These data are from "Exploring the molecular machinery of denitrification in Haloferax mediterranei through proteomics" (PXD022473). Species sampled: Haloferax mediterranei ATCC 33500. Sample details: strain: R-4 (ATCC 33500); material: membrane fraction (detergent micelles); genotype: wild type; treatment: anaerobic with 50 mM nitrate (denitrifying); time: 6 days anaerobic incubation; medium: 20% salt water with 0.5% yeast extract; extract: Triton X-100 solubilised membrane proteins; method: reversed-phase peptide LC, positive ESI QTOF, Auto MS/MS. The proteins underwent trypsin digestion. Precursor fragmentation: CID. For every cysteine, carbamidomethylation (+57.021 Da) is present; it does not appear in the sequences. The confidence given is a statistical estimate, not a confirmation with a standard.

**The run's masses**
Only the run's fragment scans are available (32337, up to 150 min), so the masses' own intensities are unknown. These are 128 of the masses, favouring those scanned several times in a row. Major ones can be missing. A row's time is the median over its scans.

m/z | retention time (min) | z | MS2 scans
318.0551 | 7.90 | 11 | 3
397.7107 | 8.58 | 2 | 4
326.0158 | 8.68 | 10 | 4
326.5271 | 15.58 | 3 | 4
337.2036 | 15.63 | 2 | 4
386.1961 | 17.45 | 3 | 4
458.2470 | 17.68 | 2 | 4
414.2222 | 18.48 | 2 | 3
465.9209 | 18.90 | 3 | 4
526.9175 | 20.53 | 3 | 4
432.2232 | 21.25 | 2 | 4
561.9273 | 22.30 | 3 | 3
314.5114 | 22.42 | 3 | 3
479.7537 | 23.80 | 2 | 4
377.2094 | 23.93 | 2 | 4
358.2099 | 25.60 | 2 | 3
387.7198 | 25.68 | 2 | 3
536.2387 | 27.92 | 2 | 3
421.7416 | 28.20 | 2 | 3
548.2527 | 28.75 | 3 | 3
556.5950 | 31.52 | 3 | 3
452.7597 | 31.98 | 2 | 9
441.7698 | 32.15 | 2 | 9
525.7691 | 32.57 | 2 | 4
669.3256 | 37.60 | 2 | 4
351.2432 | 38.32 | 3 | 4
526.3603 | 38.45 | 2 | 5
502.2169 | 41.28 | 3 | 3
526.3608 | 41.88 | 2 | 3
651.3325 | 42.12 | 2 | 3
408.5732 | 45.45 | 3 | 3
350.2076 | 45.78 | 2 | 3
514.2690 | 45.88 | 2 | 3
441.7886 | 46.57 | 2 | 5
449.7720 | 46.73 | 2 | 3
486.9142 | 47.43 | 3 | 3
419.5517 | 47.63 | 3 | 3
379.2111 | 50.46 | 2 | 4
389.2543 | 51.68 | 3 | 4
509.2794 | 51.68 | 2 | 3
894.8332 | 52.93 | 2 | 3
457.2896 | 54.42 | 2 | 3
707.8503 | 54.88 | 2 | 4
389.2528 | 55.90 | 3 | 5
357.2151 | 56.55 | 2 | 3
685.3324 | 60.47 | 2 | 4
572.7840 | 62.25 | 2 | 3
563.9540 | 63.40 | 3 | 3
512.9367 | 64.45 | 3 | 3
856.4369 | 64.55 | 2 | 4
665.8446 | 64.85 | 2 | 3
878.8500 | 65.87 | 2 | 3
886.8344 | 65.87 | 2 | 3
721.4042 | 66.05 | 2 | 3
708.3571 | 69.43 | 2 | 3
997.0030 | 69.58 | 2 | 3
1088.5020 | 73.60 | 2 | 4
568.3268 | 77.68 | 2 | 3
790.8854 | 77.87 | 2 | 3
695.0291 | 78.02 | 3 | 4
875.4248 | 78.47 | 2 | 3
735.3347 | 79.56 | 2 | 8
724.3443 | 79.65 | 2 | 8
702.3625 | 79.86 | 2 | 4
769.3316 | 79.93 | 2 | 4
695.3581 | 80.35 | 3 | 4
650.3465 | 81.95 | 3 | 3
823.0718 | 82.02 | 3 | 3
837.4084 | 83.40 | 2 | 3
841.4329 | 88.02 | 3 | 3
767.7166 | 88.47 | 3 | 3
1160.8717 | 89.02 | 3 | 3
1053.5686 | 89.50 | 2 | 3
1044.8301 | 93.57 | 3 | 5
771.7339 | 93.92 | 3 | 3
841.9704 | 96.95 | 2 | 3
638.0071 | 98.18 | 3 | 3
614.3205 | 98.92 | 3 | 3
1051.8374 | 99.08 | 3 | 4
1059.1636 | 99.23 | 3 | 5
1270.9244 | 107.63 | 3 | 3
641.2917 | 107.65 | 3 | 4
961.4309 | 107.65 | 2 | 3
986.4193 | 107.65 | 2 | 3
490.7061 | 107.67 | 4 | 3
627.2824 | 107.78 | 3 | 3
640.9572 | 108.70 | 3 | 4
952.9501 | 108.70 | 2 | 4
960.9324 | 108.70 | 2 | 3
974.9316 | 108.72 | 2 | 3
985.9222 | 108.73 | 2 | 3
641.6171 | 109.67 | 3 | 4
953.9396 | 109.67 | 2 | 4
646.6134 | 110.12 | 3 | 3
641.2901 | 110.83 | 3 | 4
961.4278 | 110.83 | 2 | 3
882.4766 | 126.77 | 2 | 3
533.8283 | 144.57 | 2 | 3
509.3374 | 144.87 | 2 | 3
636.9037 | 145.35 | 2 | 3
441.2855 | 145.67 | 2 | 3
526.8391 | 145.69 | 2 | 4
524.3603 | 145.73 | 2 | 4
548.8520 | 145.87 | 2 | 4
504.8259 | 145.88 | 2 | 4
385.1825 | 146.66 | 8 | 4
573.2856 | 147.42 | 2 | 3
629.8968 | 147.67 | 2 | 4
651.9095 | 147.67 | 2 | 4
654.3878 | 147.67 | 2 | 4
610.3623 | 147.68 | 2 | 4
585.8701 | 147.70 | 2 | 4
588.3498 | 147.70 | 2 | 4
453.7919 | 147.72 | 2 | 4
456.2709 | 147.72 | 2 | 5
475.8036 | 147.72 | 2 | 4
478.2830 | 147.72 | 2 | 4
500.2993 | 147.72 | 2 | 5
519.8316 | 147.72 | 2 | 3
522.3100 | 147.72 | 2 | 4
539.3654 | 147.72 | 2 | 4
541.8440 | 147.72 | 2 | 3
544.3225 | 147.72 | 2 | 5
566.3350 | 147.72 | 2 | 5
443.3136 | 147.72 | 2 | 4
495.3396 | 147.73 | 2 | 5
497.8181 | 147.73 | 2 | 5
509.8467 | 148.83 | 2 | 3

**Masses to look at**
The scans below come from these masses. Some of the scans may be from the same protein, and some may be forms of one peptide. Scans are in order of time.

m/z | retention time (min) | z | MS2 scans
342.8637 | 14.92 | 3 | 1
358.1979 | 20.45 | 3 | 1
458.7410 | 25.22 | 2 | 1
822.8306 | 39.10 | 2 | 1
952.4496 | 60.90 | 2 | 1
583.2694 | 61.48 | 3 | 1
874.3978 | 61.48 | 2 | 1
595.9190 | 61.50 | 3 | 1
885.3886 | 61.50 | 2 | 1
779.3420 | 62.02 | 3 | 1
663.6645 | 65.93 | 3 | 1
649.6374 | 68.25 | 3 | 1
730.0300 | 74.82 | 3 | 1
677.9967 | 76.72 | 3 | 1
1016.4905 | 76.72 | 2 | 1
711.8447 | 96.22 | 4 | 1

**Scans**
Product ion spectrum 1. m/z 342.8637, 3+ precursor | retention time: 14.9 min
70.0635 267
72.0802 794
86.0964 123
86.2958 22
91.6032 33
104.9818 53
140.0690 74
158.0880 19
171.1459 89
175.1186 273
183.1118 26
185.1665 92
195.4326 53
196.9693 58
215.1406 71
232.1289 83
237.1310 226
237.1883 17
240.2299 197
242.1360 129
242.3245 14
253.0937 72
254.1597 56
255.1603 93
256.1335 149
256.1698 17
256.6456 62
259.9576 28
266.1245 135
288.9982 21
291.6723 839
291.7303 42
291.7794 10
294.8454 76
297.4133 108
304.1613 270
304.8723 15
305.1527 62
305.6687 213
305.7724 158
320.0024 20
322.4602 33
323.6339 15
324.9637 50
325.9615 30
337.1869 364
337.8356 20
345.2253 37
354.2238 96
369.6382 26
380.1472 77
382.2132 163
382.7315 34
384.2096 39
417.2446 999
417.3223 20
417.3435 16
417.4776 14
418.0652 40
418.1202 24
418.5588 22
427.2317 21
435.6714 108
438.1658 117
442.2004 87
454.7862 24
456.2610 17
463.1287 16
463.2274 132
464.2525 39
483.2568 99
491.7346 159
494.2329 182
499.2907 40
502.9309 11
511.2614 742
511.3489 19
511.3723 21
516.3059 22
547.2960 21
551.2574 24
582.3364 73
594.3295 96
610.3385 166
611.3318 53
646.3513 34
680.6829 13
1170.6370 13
Labelled peaks:
mz,ion
175.1186,y1 +R
304.1613,y2 +E
417.2446,y3 +L
516.3059,y4 +V
254.1597,b2 +PR
382.2132,b3 +Q
511.2614,b4 +E
256.1335,b4++
610.3385,b5 +V
305.6687,b5++
499.2907,y4-NH3
456.2610,y7-H2O++
237.1310,b2-NH3
494.2329,b4-NH3
354.2238,a3
582.3364,a5
337.1869,parent-NH3+++
70.0635,P immonium
72.0802,V immonium
86.0964,L/I immonium
Best candidate: PRQEVLER
Estimated confidence: strong, 90%
Source protein: ATP synthase subunit H (atpH, I3R1C5)

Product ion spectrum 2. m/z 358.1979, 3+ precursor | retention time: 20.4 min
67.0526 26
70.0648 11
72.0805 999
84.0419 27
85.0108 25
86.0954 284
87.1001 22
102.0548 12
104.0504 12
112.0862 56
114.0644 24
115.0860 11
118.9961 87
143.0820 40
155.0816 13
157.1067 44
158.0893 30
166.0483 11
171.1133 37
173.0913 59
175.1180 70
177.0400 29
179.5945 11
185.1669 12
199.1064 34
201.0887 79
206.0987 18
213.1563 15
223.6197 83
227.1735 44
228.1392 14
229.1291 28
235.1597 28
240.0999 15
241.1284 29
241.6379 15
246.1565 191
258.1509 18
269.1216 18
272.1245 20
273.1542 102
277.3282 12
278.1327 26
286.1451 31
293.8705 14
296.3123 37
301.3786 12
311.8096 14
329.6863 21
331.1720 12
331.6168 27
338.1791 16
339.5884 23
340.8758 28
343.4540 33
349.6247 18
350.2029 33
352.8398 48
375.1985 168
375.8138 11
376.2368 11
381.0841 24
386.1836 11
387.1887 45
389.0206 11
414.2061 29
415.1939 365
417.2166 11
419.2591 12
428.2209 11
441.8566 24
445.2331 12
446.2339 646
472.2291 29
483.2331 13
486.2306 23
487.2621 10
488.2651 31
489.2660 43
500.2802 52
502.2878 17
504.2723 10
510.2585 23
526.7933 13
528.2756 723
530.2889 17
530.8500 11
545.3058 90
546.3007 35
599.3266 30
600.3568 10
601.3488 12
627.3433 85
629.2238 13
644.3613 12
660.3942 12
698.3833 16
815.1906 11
Labelled peaks:
mz,ion
175.1180,y1 +R
246.1565,y2 +A
375.1985,y3 +E
446.2339,y4 +A
223.6197,y4++
545.3058,y5 +V
273.1542,y5++
415.1939,b3 +REE
528.2756,b4 +L
627.3433,b5 +V
698.3833,b6 +A
157.1067,y1-H2O
158.0893,y1-NH3
229.1291,y2-NH3
428.2209,y4-H2O
269.1216,b2-NH3
510.2585,b4-H2O
258.1509,a2
500.2802,a4
171.1133,int. VA
272.1245,int. AEA
72.0805,V immonium
86.0954,L/I immonium
102.0548,E immonium
112.0862,R-NH3 immonium
87.1001,L/I immonium iso1
Best candidate: REELVAEAR
Estimated confidence: very strong, 99%
Source protein: ATP synthase subunit H (atpH, I3R1C5)

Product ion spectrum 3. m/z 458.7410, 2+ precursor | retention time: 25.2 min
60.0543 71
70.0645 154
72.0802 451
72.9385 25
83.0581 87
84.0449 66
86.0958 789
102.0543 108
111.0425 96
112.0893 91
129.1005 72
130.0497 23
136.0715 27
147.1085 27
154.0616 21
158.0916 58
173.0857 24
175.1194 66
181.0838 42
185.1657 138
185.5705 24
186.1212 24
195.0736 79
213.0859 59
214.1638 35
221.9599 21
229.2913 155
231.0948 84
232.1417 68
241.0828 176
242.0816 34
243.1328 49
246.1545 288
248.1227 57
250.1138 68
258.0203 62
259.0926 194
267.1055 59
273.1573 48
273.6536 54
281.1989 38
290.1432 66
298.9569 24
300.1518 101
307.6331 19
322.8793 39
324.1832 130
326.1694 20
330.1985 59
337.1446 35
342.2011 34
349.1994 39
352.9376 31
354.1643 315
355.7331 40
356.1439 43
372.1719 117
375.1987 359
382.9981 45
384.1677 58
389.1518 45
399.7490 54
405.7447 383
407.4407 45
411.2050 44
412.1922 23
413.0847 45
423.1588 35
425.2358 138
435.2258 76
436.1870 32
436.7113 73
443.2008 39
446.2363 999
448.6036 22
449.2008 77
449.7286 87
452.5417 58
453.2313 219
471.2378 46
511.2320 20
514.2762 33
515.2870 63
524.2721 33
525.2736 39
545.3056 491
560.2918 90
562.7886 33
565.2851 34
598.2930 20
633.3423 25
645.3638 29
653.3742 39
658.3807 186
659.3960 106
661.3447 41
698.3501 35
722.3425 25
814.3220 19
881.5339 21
Against scan 2, the neutral mass is about 156.10 Da lighter. Recurring here: that scan's y1, y2, y3, y4, y5 and y5++. Shifted by that mass: scan 2's b3 to 259.0926 (b2 here), b4 to 372.1719 (b3 here), b5 to 471.2378 (b4 here).
Labelled peaks:
mz,ion
175.1194,y1 +R
246.1545,y2 +A
375.1987,y3 +E
446.2363,y4 +A
545.3056,y5 +V
273.1573,y5++
658.3807,y6 +L
259.0926,b2 +EE
372.1719,b3 +L
471.2378,b4 +V
158.0916,y1-NH3
241.0828,b2-H2O
354.1643,b3-H2O
453.2313,b4-H2O
524.2721,b5-H2O
102.0543,a1
231.0948,a2
449.7286,parent-H2O++
243.1328,int. EL
342.2011,int. ELV
72.0802,V immonium
84.0449,E-H2O immonium
86.0958,L/I immonium
Best candidate: EELVAEAR
Estimated confidence: very strong, 99%
Source protein: ATP synthase subunit H (atpH, I3R1C5)

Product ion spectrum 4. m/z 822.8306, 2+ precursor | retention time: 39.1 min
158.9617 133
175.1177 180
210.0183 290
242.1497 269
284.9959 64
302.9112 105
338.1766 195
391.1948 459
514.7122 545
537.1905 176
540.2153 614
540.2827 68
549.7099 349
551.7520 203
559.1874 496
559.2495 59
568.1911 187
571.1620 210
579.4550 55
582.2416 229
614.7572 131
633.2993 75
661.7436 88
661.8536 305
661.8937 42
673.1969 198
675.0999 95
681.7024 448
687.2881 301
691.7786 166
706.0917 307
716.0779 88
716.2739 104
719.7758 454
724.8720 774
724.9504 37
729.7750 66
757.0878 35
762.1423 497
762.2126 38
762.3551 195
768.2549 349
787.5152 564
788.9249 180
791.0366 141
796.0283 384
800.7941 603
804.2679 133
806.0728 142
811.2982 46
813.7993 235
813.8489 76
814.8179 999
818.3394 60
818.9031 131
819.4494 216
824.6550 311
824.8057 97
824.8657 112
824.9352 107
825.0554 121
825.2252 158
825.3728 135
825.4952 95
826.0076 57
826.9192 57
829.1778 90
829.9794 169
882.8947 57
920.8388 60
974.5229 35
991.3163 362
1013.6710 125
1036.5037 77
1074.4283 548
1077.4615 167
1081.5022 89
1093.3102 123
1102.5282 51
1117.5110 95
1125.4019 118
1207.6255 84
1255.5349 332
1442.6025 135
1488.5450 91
Labelled peaks: none
Best candidate: none found

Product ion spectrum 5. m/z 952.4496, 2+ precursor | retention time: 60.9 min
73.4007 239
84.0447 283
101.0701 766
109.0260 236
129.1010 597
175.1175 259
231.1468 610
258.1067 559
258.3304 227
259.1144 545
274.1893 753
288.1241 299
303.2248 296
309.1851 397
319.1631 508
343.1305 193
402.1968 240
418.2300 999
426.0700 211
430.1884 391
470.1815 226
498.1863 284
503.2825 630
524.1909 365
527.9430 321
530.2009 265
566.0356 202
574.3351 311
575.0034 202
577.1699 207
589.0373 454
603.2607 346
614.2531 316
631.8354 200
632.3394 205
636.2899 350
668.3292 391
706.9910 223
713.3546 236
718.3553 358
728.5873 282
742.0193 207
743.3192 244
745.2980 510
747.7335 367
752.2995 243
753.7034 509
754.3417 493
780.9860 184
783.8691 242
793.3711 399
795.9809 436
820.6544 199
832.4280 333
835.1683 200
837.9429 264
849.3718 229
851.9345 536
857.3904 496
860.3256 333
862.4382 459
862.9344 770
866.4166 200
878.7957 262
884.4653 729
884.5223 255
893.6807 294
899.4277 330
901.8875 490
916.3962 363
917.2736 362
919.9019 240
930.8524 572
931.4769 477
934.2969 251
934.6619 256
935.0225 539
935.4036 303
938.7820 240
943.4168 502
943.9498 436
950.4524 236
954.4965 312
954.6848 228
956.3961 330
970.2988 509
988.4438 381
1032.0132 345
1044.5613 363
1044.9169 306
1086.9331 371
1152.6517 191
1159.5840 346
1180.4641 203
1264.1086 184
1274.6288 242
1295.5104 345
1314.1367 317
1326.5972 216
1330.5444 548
Labelled peaks:
mz,ion
175.1175,y1 +R
574.3351,y5
832.4280,y7 +EE
931.4769,y8 +V
1044.5613,y9 +I
1159.5840,y10 +D
1274.6288,y11 +D
866.4166,y15++
430.1884,b4
745.2980,b7 +EAD
860.3256,b8 +D
1330.5444,b12
793.3711,y14-NH3++
857.3904,y15-H2O++
956.3961,b9-NH3
402.1968,a4
943.9498,parent-NH3++
84.0447,E-H2O immonium
101.0701,Q immonium
Best candidate: TAEQEADDIVEEAEAKR
Estimated confidence: very strong, 99%
Source protein: ATP synthase subunit H (atpH, I3R1C5)

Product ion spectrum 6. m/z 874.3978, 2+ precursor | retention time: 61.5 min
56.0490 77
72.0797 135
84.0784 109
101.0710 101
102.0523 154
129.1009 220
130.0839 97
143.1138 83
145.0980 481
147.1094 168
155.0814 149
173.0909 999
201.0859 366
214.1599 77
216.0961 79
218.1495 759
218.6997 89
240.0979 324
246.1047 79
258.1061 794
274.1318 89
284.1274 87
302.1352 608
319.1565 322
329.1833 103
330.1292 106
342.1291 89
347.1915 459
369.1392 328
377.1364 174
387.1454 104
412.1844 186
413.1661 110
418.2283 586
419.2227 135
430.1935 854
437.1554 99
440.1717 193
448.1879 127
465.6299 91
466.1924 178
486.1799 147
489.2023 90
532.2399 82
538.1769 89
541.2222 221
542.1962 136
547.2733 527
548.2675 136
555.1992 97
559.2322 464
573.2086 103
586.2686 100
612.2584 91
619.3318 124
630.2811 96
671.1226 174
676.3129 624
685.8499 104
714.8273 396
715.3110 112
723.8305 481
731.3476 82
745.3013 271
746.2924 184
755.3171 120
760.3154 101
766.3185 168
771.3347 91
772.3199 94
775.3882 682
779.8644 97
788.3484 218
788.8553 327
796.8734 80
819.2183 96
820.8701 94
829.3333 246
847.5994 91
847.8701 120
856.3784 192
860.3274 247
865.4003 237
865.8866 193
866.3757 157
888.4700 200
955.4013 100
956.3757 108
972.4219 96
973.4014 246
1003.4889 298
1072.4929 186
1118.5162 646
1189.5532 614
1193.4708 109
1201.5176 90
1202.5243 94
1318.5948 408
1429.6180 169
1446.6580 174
Relative to scan 5, the neutral mass is about 156.10 Da lighter. The peaks in common include that scan's b4, b7 and b8. Shifted by that mass: that scan's y5 to 418.2283 (y4 here), y7 to 676.3129 (y6 here), y8 to 775.3882 (y7 here), y9 to 888.4700 (y8 here), y10 to 1003.4889 (y9 here).
Labelled peaks:
mz,ion
218.1495,y2 +AK
347.1915,y3 +E
418.2283,y4 +A
547.2733,y5 +E
676.3129,y6 +E
775.3882,y7 +V
888.4700,y8 +I
1003.4889,y9 +D
1118.5162,y10 +D
1189.5532,y11 +A
1318.5948,y12 +E
1446.6580,y13 +Q
723.8305,y13++
788.3484,y14++ +E
173.0909,b2 +TA
302.1352,b3 +E
430.1935,b4 +Q
559.2322,b5 +E
630.2811,b6 +A
745.3013,b7 +D
860.3274,b8 +D
973.4014,b9 +I
1072.4929,b10 +V
1201.5176,b11 +E
129.1009,y1-H2O
130.0839,y1-NH3
329.1833,y3-H2O
586.2686,y11-H2O++
1429.6180,y13-NH3
714.8273,y13-H2O++
715.3110,y13-NH3++
155.0814,b2-H2O
284.1274,b3-H2O
412.1844,b4-H2O
413.1661,b4-NH3
541.2222,b5-H2O
612.2584,b6-H2O
955.4013,b9-H2O
956.3757,b9-NH3
145.0980,a2
865.4003,parent-H2O++
865.8866,parent-NH3++
201.0859,int. AE
240.0979,int. EQ-H2O
258.1061,int. EQ
330.1292,int. EEA
72.0797,V immonium
101.0710,Q immonium
788.8553,y14++ iso1
1202.5243,b11 iso1
Best candidate: TAEQEADDIVEEAEAK
Estimated confidence: very strong, 99%
Source protein: ATP synthase subunit H (atpH, I3R1C5)

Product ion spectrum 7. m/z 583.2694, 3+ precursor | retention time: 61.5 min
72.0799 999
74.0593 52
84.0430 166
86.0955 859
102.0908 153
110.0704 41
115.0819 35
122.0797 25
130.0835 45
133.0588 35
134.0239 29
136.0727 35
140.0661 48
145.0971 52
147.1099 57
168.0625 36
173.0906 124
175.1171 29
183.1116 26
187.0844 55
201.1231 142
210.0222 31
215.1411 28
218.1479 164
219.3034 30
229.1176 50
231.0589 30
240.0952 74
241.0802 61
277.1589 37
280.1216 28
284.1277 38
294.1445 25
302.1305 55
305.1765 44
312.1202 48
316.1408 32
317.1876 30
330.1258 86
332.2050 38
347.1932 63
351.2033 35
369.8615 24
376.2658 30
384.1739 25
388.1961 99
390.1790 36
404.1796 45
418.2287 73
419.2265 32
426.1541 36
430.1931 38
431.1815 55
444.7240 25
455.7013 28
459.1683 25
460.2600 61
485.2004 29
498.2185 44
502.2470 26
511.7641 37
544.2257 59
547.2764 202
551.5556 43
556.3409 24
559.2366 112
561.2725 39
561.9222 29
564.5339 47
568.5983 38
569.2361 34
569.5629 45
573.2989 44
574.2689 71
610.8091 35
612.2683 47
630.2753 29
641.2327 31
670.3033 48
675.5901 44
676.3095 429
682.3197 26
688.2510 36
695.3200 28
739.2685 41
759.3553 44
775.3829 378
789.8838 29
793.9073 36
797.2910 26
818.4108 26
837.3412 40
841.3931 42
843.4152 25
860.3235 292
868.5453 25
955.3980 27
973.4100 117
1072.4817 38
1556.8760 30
The same neutral mass as scan 6, in a different charge state and at about the same time. Shared peaks include that scan's b9, b10, y2, y3, y4, y5, y6 and y7.
Labelled peaks:
mz,ion
147.1099,y1 +K
74.0593,y1++
218.1479,y2 +A
347.1932,y3 +E
418.2287,y4 +A
547.2764,y5 +E
676.3095,y6 +E
775.3829,y7 +V
388.1961,y7++
502.2470,y9++ +DI
173.0906,b2 +TA
302.1305,b3 +E
430.1931,b4 +Q
559.2366,b5 +E
630.2753,b6 +A
860.3235,b8 +DD
973.4100,b9 +I
1072.4817,b10 +V
201.1231,y2-NH3
284.1277,b3-H2O
612.2683,b6-H2O
955.3980,b9-H2O
145.0971,a2
229.1176,int. DI
231.0589,int. DD
459.1683,int. EEAE
72.0799,V immonium
84.0430,E-H2O immonium
86.0955,L/I immonium
Best candidate: TAEQEADDIVEEAEAK
Estimated confidence: very strong, 99%
Source protein: ATP synthase subunit H (atpH, I3R1C5)

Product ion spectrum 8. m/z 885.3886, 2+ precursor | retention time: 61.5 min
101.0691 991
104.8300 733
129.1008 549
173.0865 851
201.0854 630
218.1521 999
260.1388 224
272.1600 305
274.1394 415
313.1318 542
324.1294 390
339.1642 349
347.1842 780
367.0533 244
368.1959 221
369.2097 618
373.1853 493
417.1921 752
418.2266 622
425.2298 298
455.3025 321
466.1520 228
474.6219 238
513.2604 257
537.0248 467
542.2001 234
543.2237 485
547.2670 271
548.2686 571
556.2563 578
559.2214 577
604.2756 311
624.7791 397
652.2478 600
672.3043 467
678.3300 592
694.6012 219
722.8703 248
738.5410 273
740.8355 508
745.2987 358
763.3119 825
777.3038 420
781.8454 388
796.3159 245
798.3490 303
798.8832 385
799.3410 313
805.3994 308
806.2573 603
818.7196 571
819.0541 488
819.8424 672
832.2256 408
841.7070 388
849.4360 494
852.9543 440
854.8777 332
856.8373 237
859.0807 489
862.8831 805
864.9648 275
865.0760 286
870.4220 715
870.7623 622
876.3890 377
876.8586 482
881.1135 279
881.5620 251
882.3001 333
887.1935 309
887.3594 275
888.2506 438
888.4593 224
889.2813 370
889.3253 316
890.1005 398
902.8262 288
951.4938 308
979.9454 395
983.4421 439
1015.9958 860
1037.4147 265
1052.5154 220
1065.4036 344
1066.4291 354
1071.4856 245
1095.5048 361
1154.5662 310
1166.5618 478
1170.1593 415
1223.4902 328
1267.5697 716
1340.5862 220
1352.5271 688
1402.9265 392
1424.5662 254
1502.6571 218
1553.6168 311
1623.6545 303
Labelled peaks:
mz,ion
218.1521,y2 +AK
347.1842,y3 +E
418.2266,y4 +A
547.2670,y5 +E
888.4593,y8 +IVE
1340.5862,y12
799.3410,y14++ +EQ
652.2478,b6
882.3001,b8 +DD
1223.4902,b11 +IVE
1352.5271,b12 +E
1623.6545,b15 +AEA
129.1008,y1-H2O
274.1394,a3
876.8586,parent-NH3++
101.0691,Q immonium
Best candidate: TAEQEADDIVEEAEAK with a sodium ion in place of a proton (+21.982 Da); the site is not settled
Estimated confidence: weak, 40%
Source protein: ATP synthase subunit H (atpH, I3R1C5), if the peptide is right

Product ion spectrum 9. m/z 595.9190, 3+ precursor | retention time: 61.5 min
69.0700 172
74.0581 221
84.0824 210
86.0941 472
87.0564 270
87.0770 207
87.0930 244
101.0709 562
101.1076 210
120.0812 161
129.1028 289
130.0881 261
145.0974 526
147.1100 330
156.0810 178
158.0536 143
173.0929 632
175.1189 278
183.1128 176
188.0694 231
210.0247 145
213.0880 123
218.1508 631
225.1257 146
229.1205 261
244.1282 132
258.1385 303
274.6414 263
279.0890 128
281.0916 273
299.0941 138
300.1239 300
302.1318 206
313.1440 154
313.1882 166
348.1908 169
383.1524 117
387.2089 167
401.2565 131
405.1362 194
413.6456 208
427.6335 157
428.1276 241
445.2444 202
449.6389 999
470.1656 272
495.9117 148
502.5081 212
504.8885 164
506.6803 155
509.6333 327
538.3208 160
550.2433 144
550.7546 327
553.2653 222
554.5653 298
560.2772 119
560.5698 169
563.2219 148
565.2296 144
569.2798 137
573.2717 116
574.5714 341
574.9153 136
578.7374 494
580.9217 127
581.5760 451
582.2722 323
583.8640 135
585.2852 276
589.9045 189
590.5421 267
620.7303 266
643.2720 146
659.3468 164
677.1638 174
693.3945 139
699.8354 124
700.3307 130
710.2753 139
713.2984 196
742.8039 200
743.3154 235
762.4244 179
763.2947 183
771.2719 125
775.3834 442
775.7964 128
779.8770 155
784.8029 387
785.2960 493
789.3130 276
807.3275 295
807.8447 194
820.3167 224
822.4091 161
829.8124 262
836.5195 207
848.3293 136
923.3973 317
Labelled peaks: none
Best candidate: unassigned

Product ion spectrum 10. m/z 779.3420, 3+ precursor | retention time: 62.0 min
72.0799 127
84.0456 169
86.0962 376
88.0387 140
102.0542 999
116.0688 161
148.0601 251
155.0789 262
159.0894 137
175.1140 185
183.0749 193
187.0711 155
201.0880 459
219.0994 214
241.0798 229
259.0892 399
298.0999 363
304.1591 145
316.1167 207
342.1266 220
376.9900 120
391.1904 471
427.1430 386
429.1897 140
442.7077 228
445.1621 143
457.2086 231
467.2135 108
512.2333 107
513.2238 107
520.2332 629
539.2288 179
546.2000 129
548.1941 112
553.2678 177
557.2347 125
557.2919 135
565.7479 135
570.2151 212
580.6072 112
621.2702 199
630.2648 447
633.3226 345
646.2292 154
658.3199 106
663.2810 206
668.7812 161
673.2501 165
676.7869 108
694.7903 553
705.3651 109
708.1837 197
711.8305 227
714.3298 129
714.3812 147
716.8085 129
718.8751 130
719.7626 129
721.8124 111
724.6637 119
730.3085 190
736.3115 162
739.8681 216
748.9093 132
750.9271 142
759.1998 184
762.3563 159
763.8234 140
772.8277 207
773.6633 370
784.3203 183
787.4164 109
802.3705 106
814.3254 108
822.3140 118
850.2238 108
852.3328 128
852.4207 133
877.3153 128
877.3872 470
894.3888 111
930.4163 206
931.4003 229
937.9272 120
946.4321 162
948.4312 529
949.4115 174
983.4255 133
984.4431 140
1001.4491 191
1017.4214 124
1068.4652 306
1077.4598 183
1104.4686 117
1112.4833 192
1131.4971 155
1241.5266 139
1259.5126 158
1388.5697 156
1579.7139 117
Labelled peaks:
mz,ion
304.1591,y2 +ER
391.1904,y3 +S
520.2332,y4 +E
633.3226,y5 +L
762.3563,y6 +E
877.3872,y7 +D
948.4312,y8 +A
1077.4598,y9 +E
539.2288,y9++
946.4321,y16++
1068.4652,y18++ +DE
201.0880,b2 +EA
316.1167,b3 +D
445.1621,b4 +E
714.3298,b6 +IR
930.4163,b8 +SE
1001.4491,b9 +A
565.7479,b10++ +E
1259.5126,b11 +E
630.2648,b11++
1388.5697,b12 +E
694.7903,b12++
730.3085,b13++ +A
852.3328,b15++ +DE
931.4003,y8-NH3
937.9272,y16-NH3++
183.0749,b2-H2O
298.0999,b3-H2O
427.1430,b4-H2O
983.4255,b9-H2O
984.4431,b9-NH3
1112.4833,b10-H2O
557.2347,b10-NH3++
1241.5266,b11-H2O
621.2702,b11-H2O++
721.8124,b13-NH3++
102.0542,a1
773.6633,parent-NH3+++
187.0711,int. AD
241.0798,int. EE-H2O
259.0892,int. EE
86.0962,L/I immonium
88.0387,D immonium
Best candidate: EADEIRSEAEEEADELESER
Estimated confidence: very strong, 99%
Source protein: ATP synthase subunit H (atpH, I3R1C5)

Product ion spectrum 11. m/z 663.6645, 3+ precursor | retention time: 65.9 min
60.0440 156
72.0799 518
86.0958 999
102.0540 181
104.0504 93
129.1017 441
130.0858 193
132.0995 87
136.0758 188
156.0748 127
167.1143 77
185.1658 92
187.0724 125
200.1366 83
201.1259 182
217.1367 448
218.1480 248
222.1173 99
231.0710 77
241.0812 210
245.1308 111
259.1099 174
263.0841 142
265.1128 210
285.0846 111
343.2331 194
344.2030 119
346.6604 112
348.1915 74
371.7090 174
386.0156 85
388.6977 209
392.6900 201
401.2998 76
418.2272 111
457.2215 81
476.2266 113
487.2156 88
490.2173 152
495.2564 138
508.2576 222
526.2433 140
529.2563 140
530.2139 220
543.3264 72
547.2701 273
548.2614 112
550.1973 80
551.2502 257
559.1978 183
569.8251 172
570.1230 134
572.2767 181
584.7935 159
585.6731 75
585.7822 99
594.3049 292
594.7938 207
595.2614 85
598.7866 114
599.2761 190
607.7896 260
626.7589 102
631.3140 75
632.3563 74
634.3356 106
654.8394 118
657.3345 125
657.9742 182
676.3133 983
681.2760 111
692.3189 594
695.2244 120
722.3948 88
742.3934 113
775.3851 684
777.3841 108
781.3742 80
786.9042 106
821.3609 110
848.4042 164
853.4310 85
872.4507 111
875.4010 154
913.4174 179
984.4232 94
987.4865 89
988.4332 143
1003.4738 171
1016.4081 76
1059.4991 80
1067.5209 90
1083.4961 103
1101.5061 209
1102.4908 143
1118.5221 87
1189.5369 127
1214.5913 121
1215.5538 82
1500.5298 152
Against scan 7, this peptide measures about 241.19 Da heavier. Shared peaks include that scan's y2, y4, y5, y6 and y7. Moved by the same mass: that scan's b8 to 1101.5061 (b10 here), b9 to 1214.5913 (b11 here).
Labelled peaks:
mz,ion
218.1480,y2 +AK
418.2272,y4 +AE
547.2701,y5 +E
676.3133,y6 +E
775.3851,y7 +V
1118.5221,y10 +DDI
1189.5369,y11 +A
343.2331,b3 +IKT
1101.5061,b10
551.2502,b10++
1214.5913,b11 +I
607.7896,b11++
657.3345,b12++ +V
129.1017,y1-H2O
130.0858,y1-NH3
201.1259,y2-NH3
529.2563,y5-H2O
853.4310,b8-H2O
1083.4961,b10-H2O
598.7866,b11-H2O++
599.2761,b11-NH3++
777.3841,b14-H2O++
913.4174,b17-NH3++
657.9742,parent-NH3+++
72.0799,V immonium
86.0958,L/I immonium
102.0540,E immonium
Best candidate: IKTAEQEADDIVEEAEAK
Estimated confidence: very strong, 99%
Source protein: ATP synthase subunit H (atpH, I3R1C5)

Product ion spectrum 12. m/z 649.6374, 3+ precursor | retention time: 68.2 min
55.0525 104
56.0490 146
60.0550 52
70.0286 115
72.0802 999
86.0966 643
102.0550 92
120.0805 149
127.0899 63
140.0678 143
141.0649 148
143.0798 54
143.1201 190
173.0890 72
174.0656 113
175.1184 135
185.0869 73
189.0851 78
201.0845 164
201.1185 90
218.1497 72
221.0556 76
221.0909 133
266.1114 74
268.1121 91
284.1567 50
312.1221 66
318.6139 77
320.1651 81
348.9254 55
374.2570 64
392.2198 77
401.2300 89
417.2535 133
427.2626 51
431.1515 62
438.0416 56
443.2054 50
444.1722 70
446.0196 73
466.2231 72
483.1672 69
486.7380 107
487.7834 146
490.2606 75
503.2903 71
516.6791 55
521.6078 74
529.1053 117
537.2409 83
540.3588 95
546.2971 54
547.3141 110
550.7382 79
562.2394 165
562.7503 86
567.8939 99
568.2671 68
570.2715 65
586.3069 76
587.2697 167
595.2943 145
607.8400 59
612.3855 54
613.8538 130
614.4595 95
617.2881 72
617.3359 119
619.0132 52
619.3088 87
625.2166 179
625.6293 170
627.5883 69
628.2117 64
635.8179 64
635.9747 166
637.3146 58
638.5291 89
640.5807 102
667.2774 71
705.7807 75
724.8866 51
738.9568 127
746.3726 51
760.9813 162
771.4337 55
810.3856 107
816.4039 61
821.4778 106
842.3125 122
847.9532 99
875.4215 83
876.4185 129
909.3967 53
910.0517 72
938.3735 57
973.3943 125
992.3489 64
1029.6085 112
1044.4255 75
Compared with scan 5, the neutral mass is about 43.01 Da heavier. The peaks in common include that scan's y1. Moved by the same mass: that scan's y5 to 617.3359, y7 to 875.4215.
Labelled peaks:
mz,ion
175.1184,y1 +R
417.2535,y3 +AK(carb)
546.2971,y4 +E
617.3359,y5 +A
746.3726,y6 +E
875.4215,y7 +E
173.0890,b2 +TA
973.3943,b9
842.3125,b8-H2O
444.1722,int. QEAD
72.0802,V immonium
86.0966,L/I immonium
102.0550,E immonium
Best candidate: TAEQEADDIVEEAEAK(carb)R
Estimated confidence: moderate, 75%
Source protein: ATP synthase subunit H (atpH, I3R1C5), if the peptide is right

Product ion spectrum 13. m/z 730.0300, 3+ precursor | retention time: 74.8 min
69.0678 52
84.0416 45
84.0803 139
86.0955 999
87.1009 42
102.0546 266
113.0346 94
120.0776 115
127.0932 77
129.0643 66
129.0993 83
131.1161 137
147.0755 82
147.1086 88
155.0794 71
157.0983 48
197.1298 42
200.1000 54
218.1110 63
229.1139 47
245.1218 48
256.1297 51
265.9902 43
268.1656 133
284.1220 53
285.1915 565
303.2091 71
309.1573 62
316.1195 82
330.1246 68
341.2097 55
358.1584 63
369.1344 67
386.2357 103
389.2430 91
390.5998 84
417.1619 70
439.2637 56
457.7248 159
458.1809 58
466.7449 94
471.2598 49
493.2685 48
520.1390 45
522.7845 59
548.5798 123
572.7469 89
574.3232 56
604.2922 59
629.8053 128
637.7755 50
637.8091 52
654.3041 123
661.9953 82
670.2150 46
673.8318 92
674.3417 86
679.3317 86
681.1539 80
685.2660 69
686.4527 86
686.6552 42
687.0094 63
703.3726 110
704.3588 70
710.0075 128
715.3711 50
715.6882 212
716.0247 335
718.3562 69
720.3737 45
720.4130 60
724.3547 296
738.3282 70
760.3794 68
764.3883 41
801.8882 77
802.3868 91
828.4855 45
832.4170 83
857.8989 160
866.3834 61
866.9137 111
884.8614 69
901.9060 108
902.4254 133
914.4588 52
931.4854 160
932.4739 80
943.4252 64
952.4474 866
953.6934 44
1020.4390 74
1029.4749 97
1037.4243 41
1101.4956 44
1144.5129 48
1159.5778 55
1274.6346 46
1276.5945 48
Labelled peaks:
mz,ion
303.2091,y2 +KR
574.3232,y5 +AEA
703.3726,y6 +E
832.4170,y7 +E
931.4854,y8 +V
522.7845,y9++ +I
1159.5778,y10 +D
1274.6346,y11 +D
637.8091,y11++
801.8882,y14++ +QEA
901.9060,y16++ +AE
952.4474,y17++ +T
157.0983,b1 +(carb)-I
285.1915,b2 +K
386.2357,b3 +T
914.4588,b8
457.7248,b8++
1029.4749,b9 +D
1144.5129,b10 +D
943.4252,b17++
857.8989,y15-NH3++
268.1656,b2-NH3
439.2637,b4-H2O
724.3547,parent-NH3+++
358.1584,int. VEE
84.0803,K-NH3 immonium
86.0955,L/I immonium
102.0546,E immonium
802.3868,y14++ iso1
Best candidate: (carb)-IKTAEQEADDIVEEAEAKR
Estimated confidence: weak, 45%
Next best: IK(carb)TAEQEADDIVEEAEAKR - very weak, 35%
The site of the modification is ambiguous.
Source protein: ATP synthase subunit H (atpH, I3R1C5), if the peptide is right

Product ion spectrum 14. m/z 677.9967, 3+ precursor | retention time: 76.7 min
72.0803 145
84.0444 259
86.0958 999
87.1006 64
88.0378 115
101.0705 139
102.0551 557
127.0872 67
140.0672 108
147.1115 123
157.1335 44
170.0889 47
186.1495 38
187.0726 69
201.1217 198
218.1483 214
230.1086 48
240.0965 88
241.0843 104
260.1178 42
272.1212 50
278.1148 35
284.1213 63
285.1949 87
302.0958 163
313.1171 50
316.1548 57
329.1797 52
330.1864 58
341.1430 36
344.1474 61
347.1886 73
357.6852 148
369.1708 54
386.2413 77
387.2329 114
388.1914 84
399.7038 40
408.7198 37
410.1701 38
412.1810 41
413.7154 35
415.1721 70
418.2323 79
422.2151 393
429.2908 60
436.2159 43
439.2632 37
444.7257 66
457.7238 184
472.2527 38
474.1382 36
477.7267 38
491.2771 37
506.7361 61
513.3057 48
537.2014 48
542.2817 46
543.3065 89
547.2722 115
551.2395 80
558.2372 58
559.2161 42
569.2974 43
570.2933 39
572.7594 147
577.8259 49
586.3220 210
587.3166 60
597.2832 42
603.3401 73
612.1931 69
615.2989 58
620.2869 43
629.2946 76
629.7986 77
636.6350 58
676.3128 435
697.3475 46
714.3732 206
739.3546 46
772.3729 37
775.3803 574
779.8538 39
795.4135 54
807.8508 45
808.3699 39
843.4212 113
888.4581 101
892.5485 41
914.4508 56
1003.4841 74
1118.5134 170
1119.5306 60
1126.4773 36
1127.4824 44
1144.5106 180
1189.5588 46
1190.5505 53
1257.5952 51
Relative to scan 11, the neutral mass is about 43.00 Da heavier. The peaks in common include that scan's y2, y4, y5, y6, y7, y10 and y11. Shifted by that mass, divided by the ion's charge: that scan's b10 to 1144.5106, b10++ to 572.7594, b11 to 1257.5952, b11++ to 629.2946.
Labelled peaks:
mz,ion
147.1115,y1 +K
218.1483,y2 +A
347.1886,y3 +E
418.2323,y4 +A
547.2722,y5 +E
676.3128,y6 +E
775.3803,y7 +V
388.1914,y7++
888.4581,y8 +I
1003.4841,y9 +D
1118.5134,y10 +D
1189.5588,y11 +A
285.1949,b2 +(carb)-IK
386.2413,b3 +T
586.3220,b5 +AE
714.3732,b6 +Q
843.4212,b7 +E
422.2151,b7++
914.4508,b8 +A
457.7238,b8++
1144.5106,b10 +DD
572.7594,b10++
1257.5952,b11 +I
629.2946,b11++
201.1217,y2-NH3
329.1797,y3-H2O
436.2159,y8-NH3++
779.8538,y14-NH3++
439.2632,b4-H2O
569.2974,b5-NH3
697.3475,b6-NH3
506.7361,b9-NH3++
1127.4824,b10-NH3
620.2869,b11-H2O++
187.0726,int. AD
272.1212,int. AEA
302.0958,int. ADD
72.0803,V immonium
84.0444,E-H2O immonium
86.0958,L/I immonium
88.0378,D immonium
101.0705,Q immonium
102.0551,E immonium
87.1006,L/I immonium iso1
629.7986,b11++ iso1
Best candidate: (carb)-IKTAEQEADDIVEEAEAK
Estimated confidence: moderate, 80%
Source protein: ATP synthase subunit H (atpH, I3R1C5), if the peptide is right

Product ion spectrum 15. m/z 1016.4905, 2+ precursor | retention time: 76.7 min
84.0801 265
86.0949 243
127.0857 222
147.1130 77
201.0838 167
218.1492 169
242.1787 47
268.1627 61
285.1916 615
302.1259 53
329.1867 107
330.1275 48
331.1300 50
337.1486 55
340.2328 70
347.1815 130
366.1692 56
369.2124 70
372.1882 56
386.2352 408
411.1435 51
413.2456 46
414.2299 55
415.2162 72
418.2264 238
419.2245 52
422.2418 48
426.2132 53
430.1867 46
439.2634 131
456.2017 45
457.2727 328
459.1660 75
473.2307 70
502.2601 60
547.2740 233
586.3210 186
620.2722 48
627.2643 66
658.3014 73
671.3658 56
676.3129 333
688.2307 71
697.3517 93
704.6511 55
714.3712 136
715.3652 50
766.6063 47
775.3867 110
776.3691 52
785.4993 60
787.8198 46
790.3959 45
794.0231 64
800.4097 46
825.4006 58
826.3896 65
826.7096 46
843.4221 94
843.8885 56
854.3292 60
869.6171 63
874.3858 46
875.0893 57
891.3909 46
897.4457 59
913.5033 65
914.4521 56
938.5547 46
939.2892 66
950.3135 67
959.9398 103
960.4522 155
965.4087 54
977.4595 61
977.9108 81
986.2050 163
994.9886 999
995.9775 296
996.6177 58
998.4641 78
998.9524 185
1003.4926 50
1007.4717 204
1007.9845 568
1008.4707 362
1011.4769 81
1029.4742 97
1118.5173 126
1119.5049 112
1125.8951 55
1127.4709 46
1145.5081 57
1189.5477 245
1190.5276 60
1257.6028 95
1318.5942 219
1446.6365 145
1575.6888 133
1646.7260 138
Relative to scan 11, this peptide measures about 42.99 Da heavier. Recurring here: scan 11's y2, y4, y5, y6, y7, y10 and y11. Moved by the same mass: that scan's b3 to 386.2352, b11 to 1257.6028.
Labelled peaks:
mz,ion
147.1130,y1 +K
218.1492,y2 +A
418.2264,y4 +AE
547.2740,y5 +E
676.3129,y6 +E
775.3867,y7 +V
1003.4926,y9 +DI
502.2601,y9++
1118.5173,y10 +D
1189.5477,y11 +A
1318.5942,y12 +E
1446.6365,y13 +Q
1575.6888,y14 +E
1646.7260,y15 +A
874.3858,y16++ +T
959.9398,y17++ +K(carb)
285.1916,b2 +IK(carb)
386.2352,b3 +T
457.2727,b4 +A
586.3210,b5 +E
714.3712,b6 +Q
843.4221,b7 +E
914.4521,b8 +A
1029.4742,b9 +D
1257.6028,b11 +DI
329.1867,y3-H2O
658.3014,y6-H2O
268.1627,b2-NH3
369.2124,b3-NH3
439.2634,b4-H2O
697.3517,b6-NH3
825.4006,b7-H2O
826.3896,b7-NH3
897.4457,b8-NH3
1011.4769,b9-H2O
1127.4709,b10-NH3
1007.4717,parent-H2O++
1007.9845,parent-NH3++
201.0838,int. AE
330.1275,int. EEA
473.2307,int. K(carb)TAE
84.0801,K-NH3 immonium
86.0949,L/I immonium
Best candidate: IK(carb)TAEQEADDIVEEAEAK
Estimated confidence: moderate, 70%
Next best: (carb)-IKTAEQEADDIVEEAEAK - very weak, 20%
The site of the modification is ambiguous.
Source protein: ATP synthase subunit H (atpH, I3R1C5)

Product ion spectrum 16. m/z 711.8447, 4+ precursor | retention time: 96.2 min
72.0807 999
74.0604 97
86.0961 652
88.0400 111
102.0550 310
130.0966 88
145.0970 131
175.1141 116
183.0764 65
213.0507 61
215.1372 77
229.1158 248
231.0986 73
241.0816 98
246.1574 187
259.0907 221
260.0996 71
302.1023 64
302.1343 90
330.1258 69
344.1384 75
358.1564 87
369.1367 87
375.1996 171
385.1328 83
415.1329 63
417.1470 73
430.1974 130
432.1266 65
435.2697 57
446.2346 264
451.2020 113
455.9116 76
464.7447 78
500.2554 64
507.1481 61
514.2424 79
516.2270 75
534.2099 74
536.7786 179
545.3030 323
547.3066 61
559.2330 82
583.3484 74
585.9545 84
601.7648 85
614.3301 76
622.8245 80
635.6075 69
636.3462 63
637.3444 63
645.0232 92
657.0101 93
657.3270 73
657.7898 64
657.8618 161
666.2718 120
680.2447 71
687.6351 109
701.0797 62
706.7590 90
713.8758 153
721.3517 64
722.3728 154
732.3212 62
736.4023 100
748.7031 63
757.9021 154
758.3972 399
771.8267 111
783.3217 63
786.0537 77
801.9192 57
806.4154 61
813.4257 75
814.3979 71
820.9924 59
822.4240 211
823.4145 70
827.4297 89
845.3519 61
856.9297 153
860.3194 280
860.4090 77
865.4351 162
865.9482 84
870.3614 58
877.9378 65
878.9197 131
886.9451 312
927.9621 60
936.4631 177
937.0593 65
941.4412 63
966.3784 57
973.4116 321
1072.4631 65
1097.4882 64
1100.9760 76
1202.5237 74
Compared with scan 7, this peptide measures about 1096.56 Da heavier. Recurring here: that scan's b3, b4, b5, b8, b9 and b10. Moved by the same mass, divided by the ion's charge: scan 7's y7++ to 936.4631 (y16++ here).
Labelled peaks:
mz,ion
246.1574,y2 +AR
375.1996,y3 +E
446.2346,y4 +A
545.3030,y5 +V
657.8618,y11++
722.3728,y12++ +E
757.9021,y13++ +A
822.4240,y14++ +E
886.9451,y15++ +E
936.4631,y16++ +V
302.1343,b3 +TAE
430.1974,b4 +Q
559.2330,b5 +E
860.3194,b8 +ADD
973.4116,b9 +I
1072.4631,b10 +V
713.8758,y12-NH3++
813.4257,y14-H2O++
877.9378,y15-H2O++
927.9621,y16-NH3++
74.0604,a1
145.0970,a2
231.0986,int. EE-CO
241.0816,int. EE-H2O
259.0907,int. EE
72.0807,V immonium
86.0961,L/I immonium
88.0400,D immonium
102.0550,E immonium
Best candidate: TAEQEADDIVEEAEAK(carb)REELVAEAR
Estimated confidence: moderate, 80%
Source protein: ATP synthase subunit H (atpH, I3R1C5), if the peptide is right

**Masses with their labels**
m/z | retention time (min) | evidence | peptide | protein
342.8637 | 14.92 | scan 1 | PRQEVLER | atpH
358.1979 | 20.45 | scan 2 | REELVAEAR | atpH
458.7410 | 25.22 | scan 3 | EELVAEAR | atpH
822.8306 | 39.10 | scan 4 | unlabelled | -
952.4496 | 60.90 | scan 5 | TAEQEADDIVEEAEAKR | atpH
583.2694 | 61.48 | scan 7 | TAEQEADDIVEEAEAK | atpH
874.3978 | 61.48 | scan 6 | TAEQEADDIVEEAEAK | atpH
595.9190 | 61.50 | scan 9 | unlabelled | -
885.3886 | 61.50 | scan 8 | TAEQEADDIVEEAEAK with a sodium ion in place of a proton (+21.982 Da); the site is not settled (only a guess) | atpH, if the peptide is right
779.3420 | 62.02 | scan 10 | EADEIRSEAEEEADELESER | atpH
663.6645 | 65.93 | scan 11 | IKTAEQEADDIVEEAEAK | atpH
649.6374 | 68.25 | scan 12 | TAEQEADDIVEEAEAK(carb)R (uncertain) | atpH, if the peptide is right
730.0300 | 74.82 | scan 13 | (carb)-IKTAEQEADDIVEEAEAKR (only a guess) | atpH, if the peptide is right
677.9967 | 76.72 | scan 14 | (carb)-IKTAEQEADDIVEEAEAK (uncertain) | atpH, if the peptide is right
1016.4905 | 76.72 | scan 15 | IK(carb)TAEQEADDIVEEAEAK (site uncertain) | atpH
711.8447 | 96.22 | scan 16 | TAEQEADDIVEEAEAK(carb)REELVAEAR (uncertain) | atpH, if the peptide is right

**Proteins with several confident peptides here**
- Scans 1, 2, 3, 5, 6, 7, 10, 11 and 15: 7 peptides of ATP synthase subunit H (atpH, I3R1C5). These scans cover residues 2-36 and 38-57 of its 110 residues. Scans 8, 12, 13, 14 and 16 may belong here too.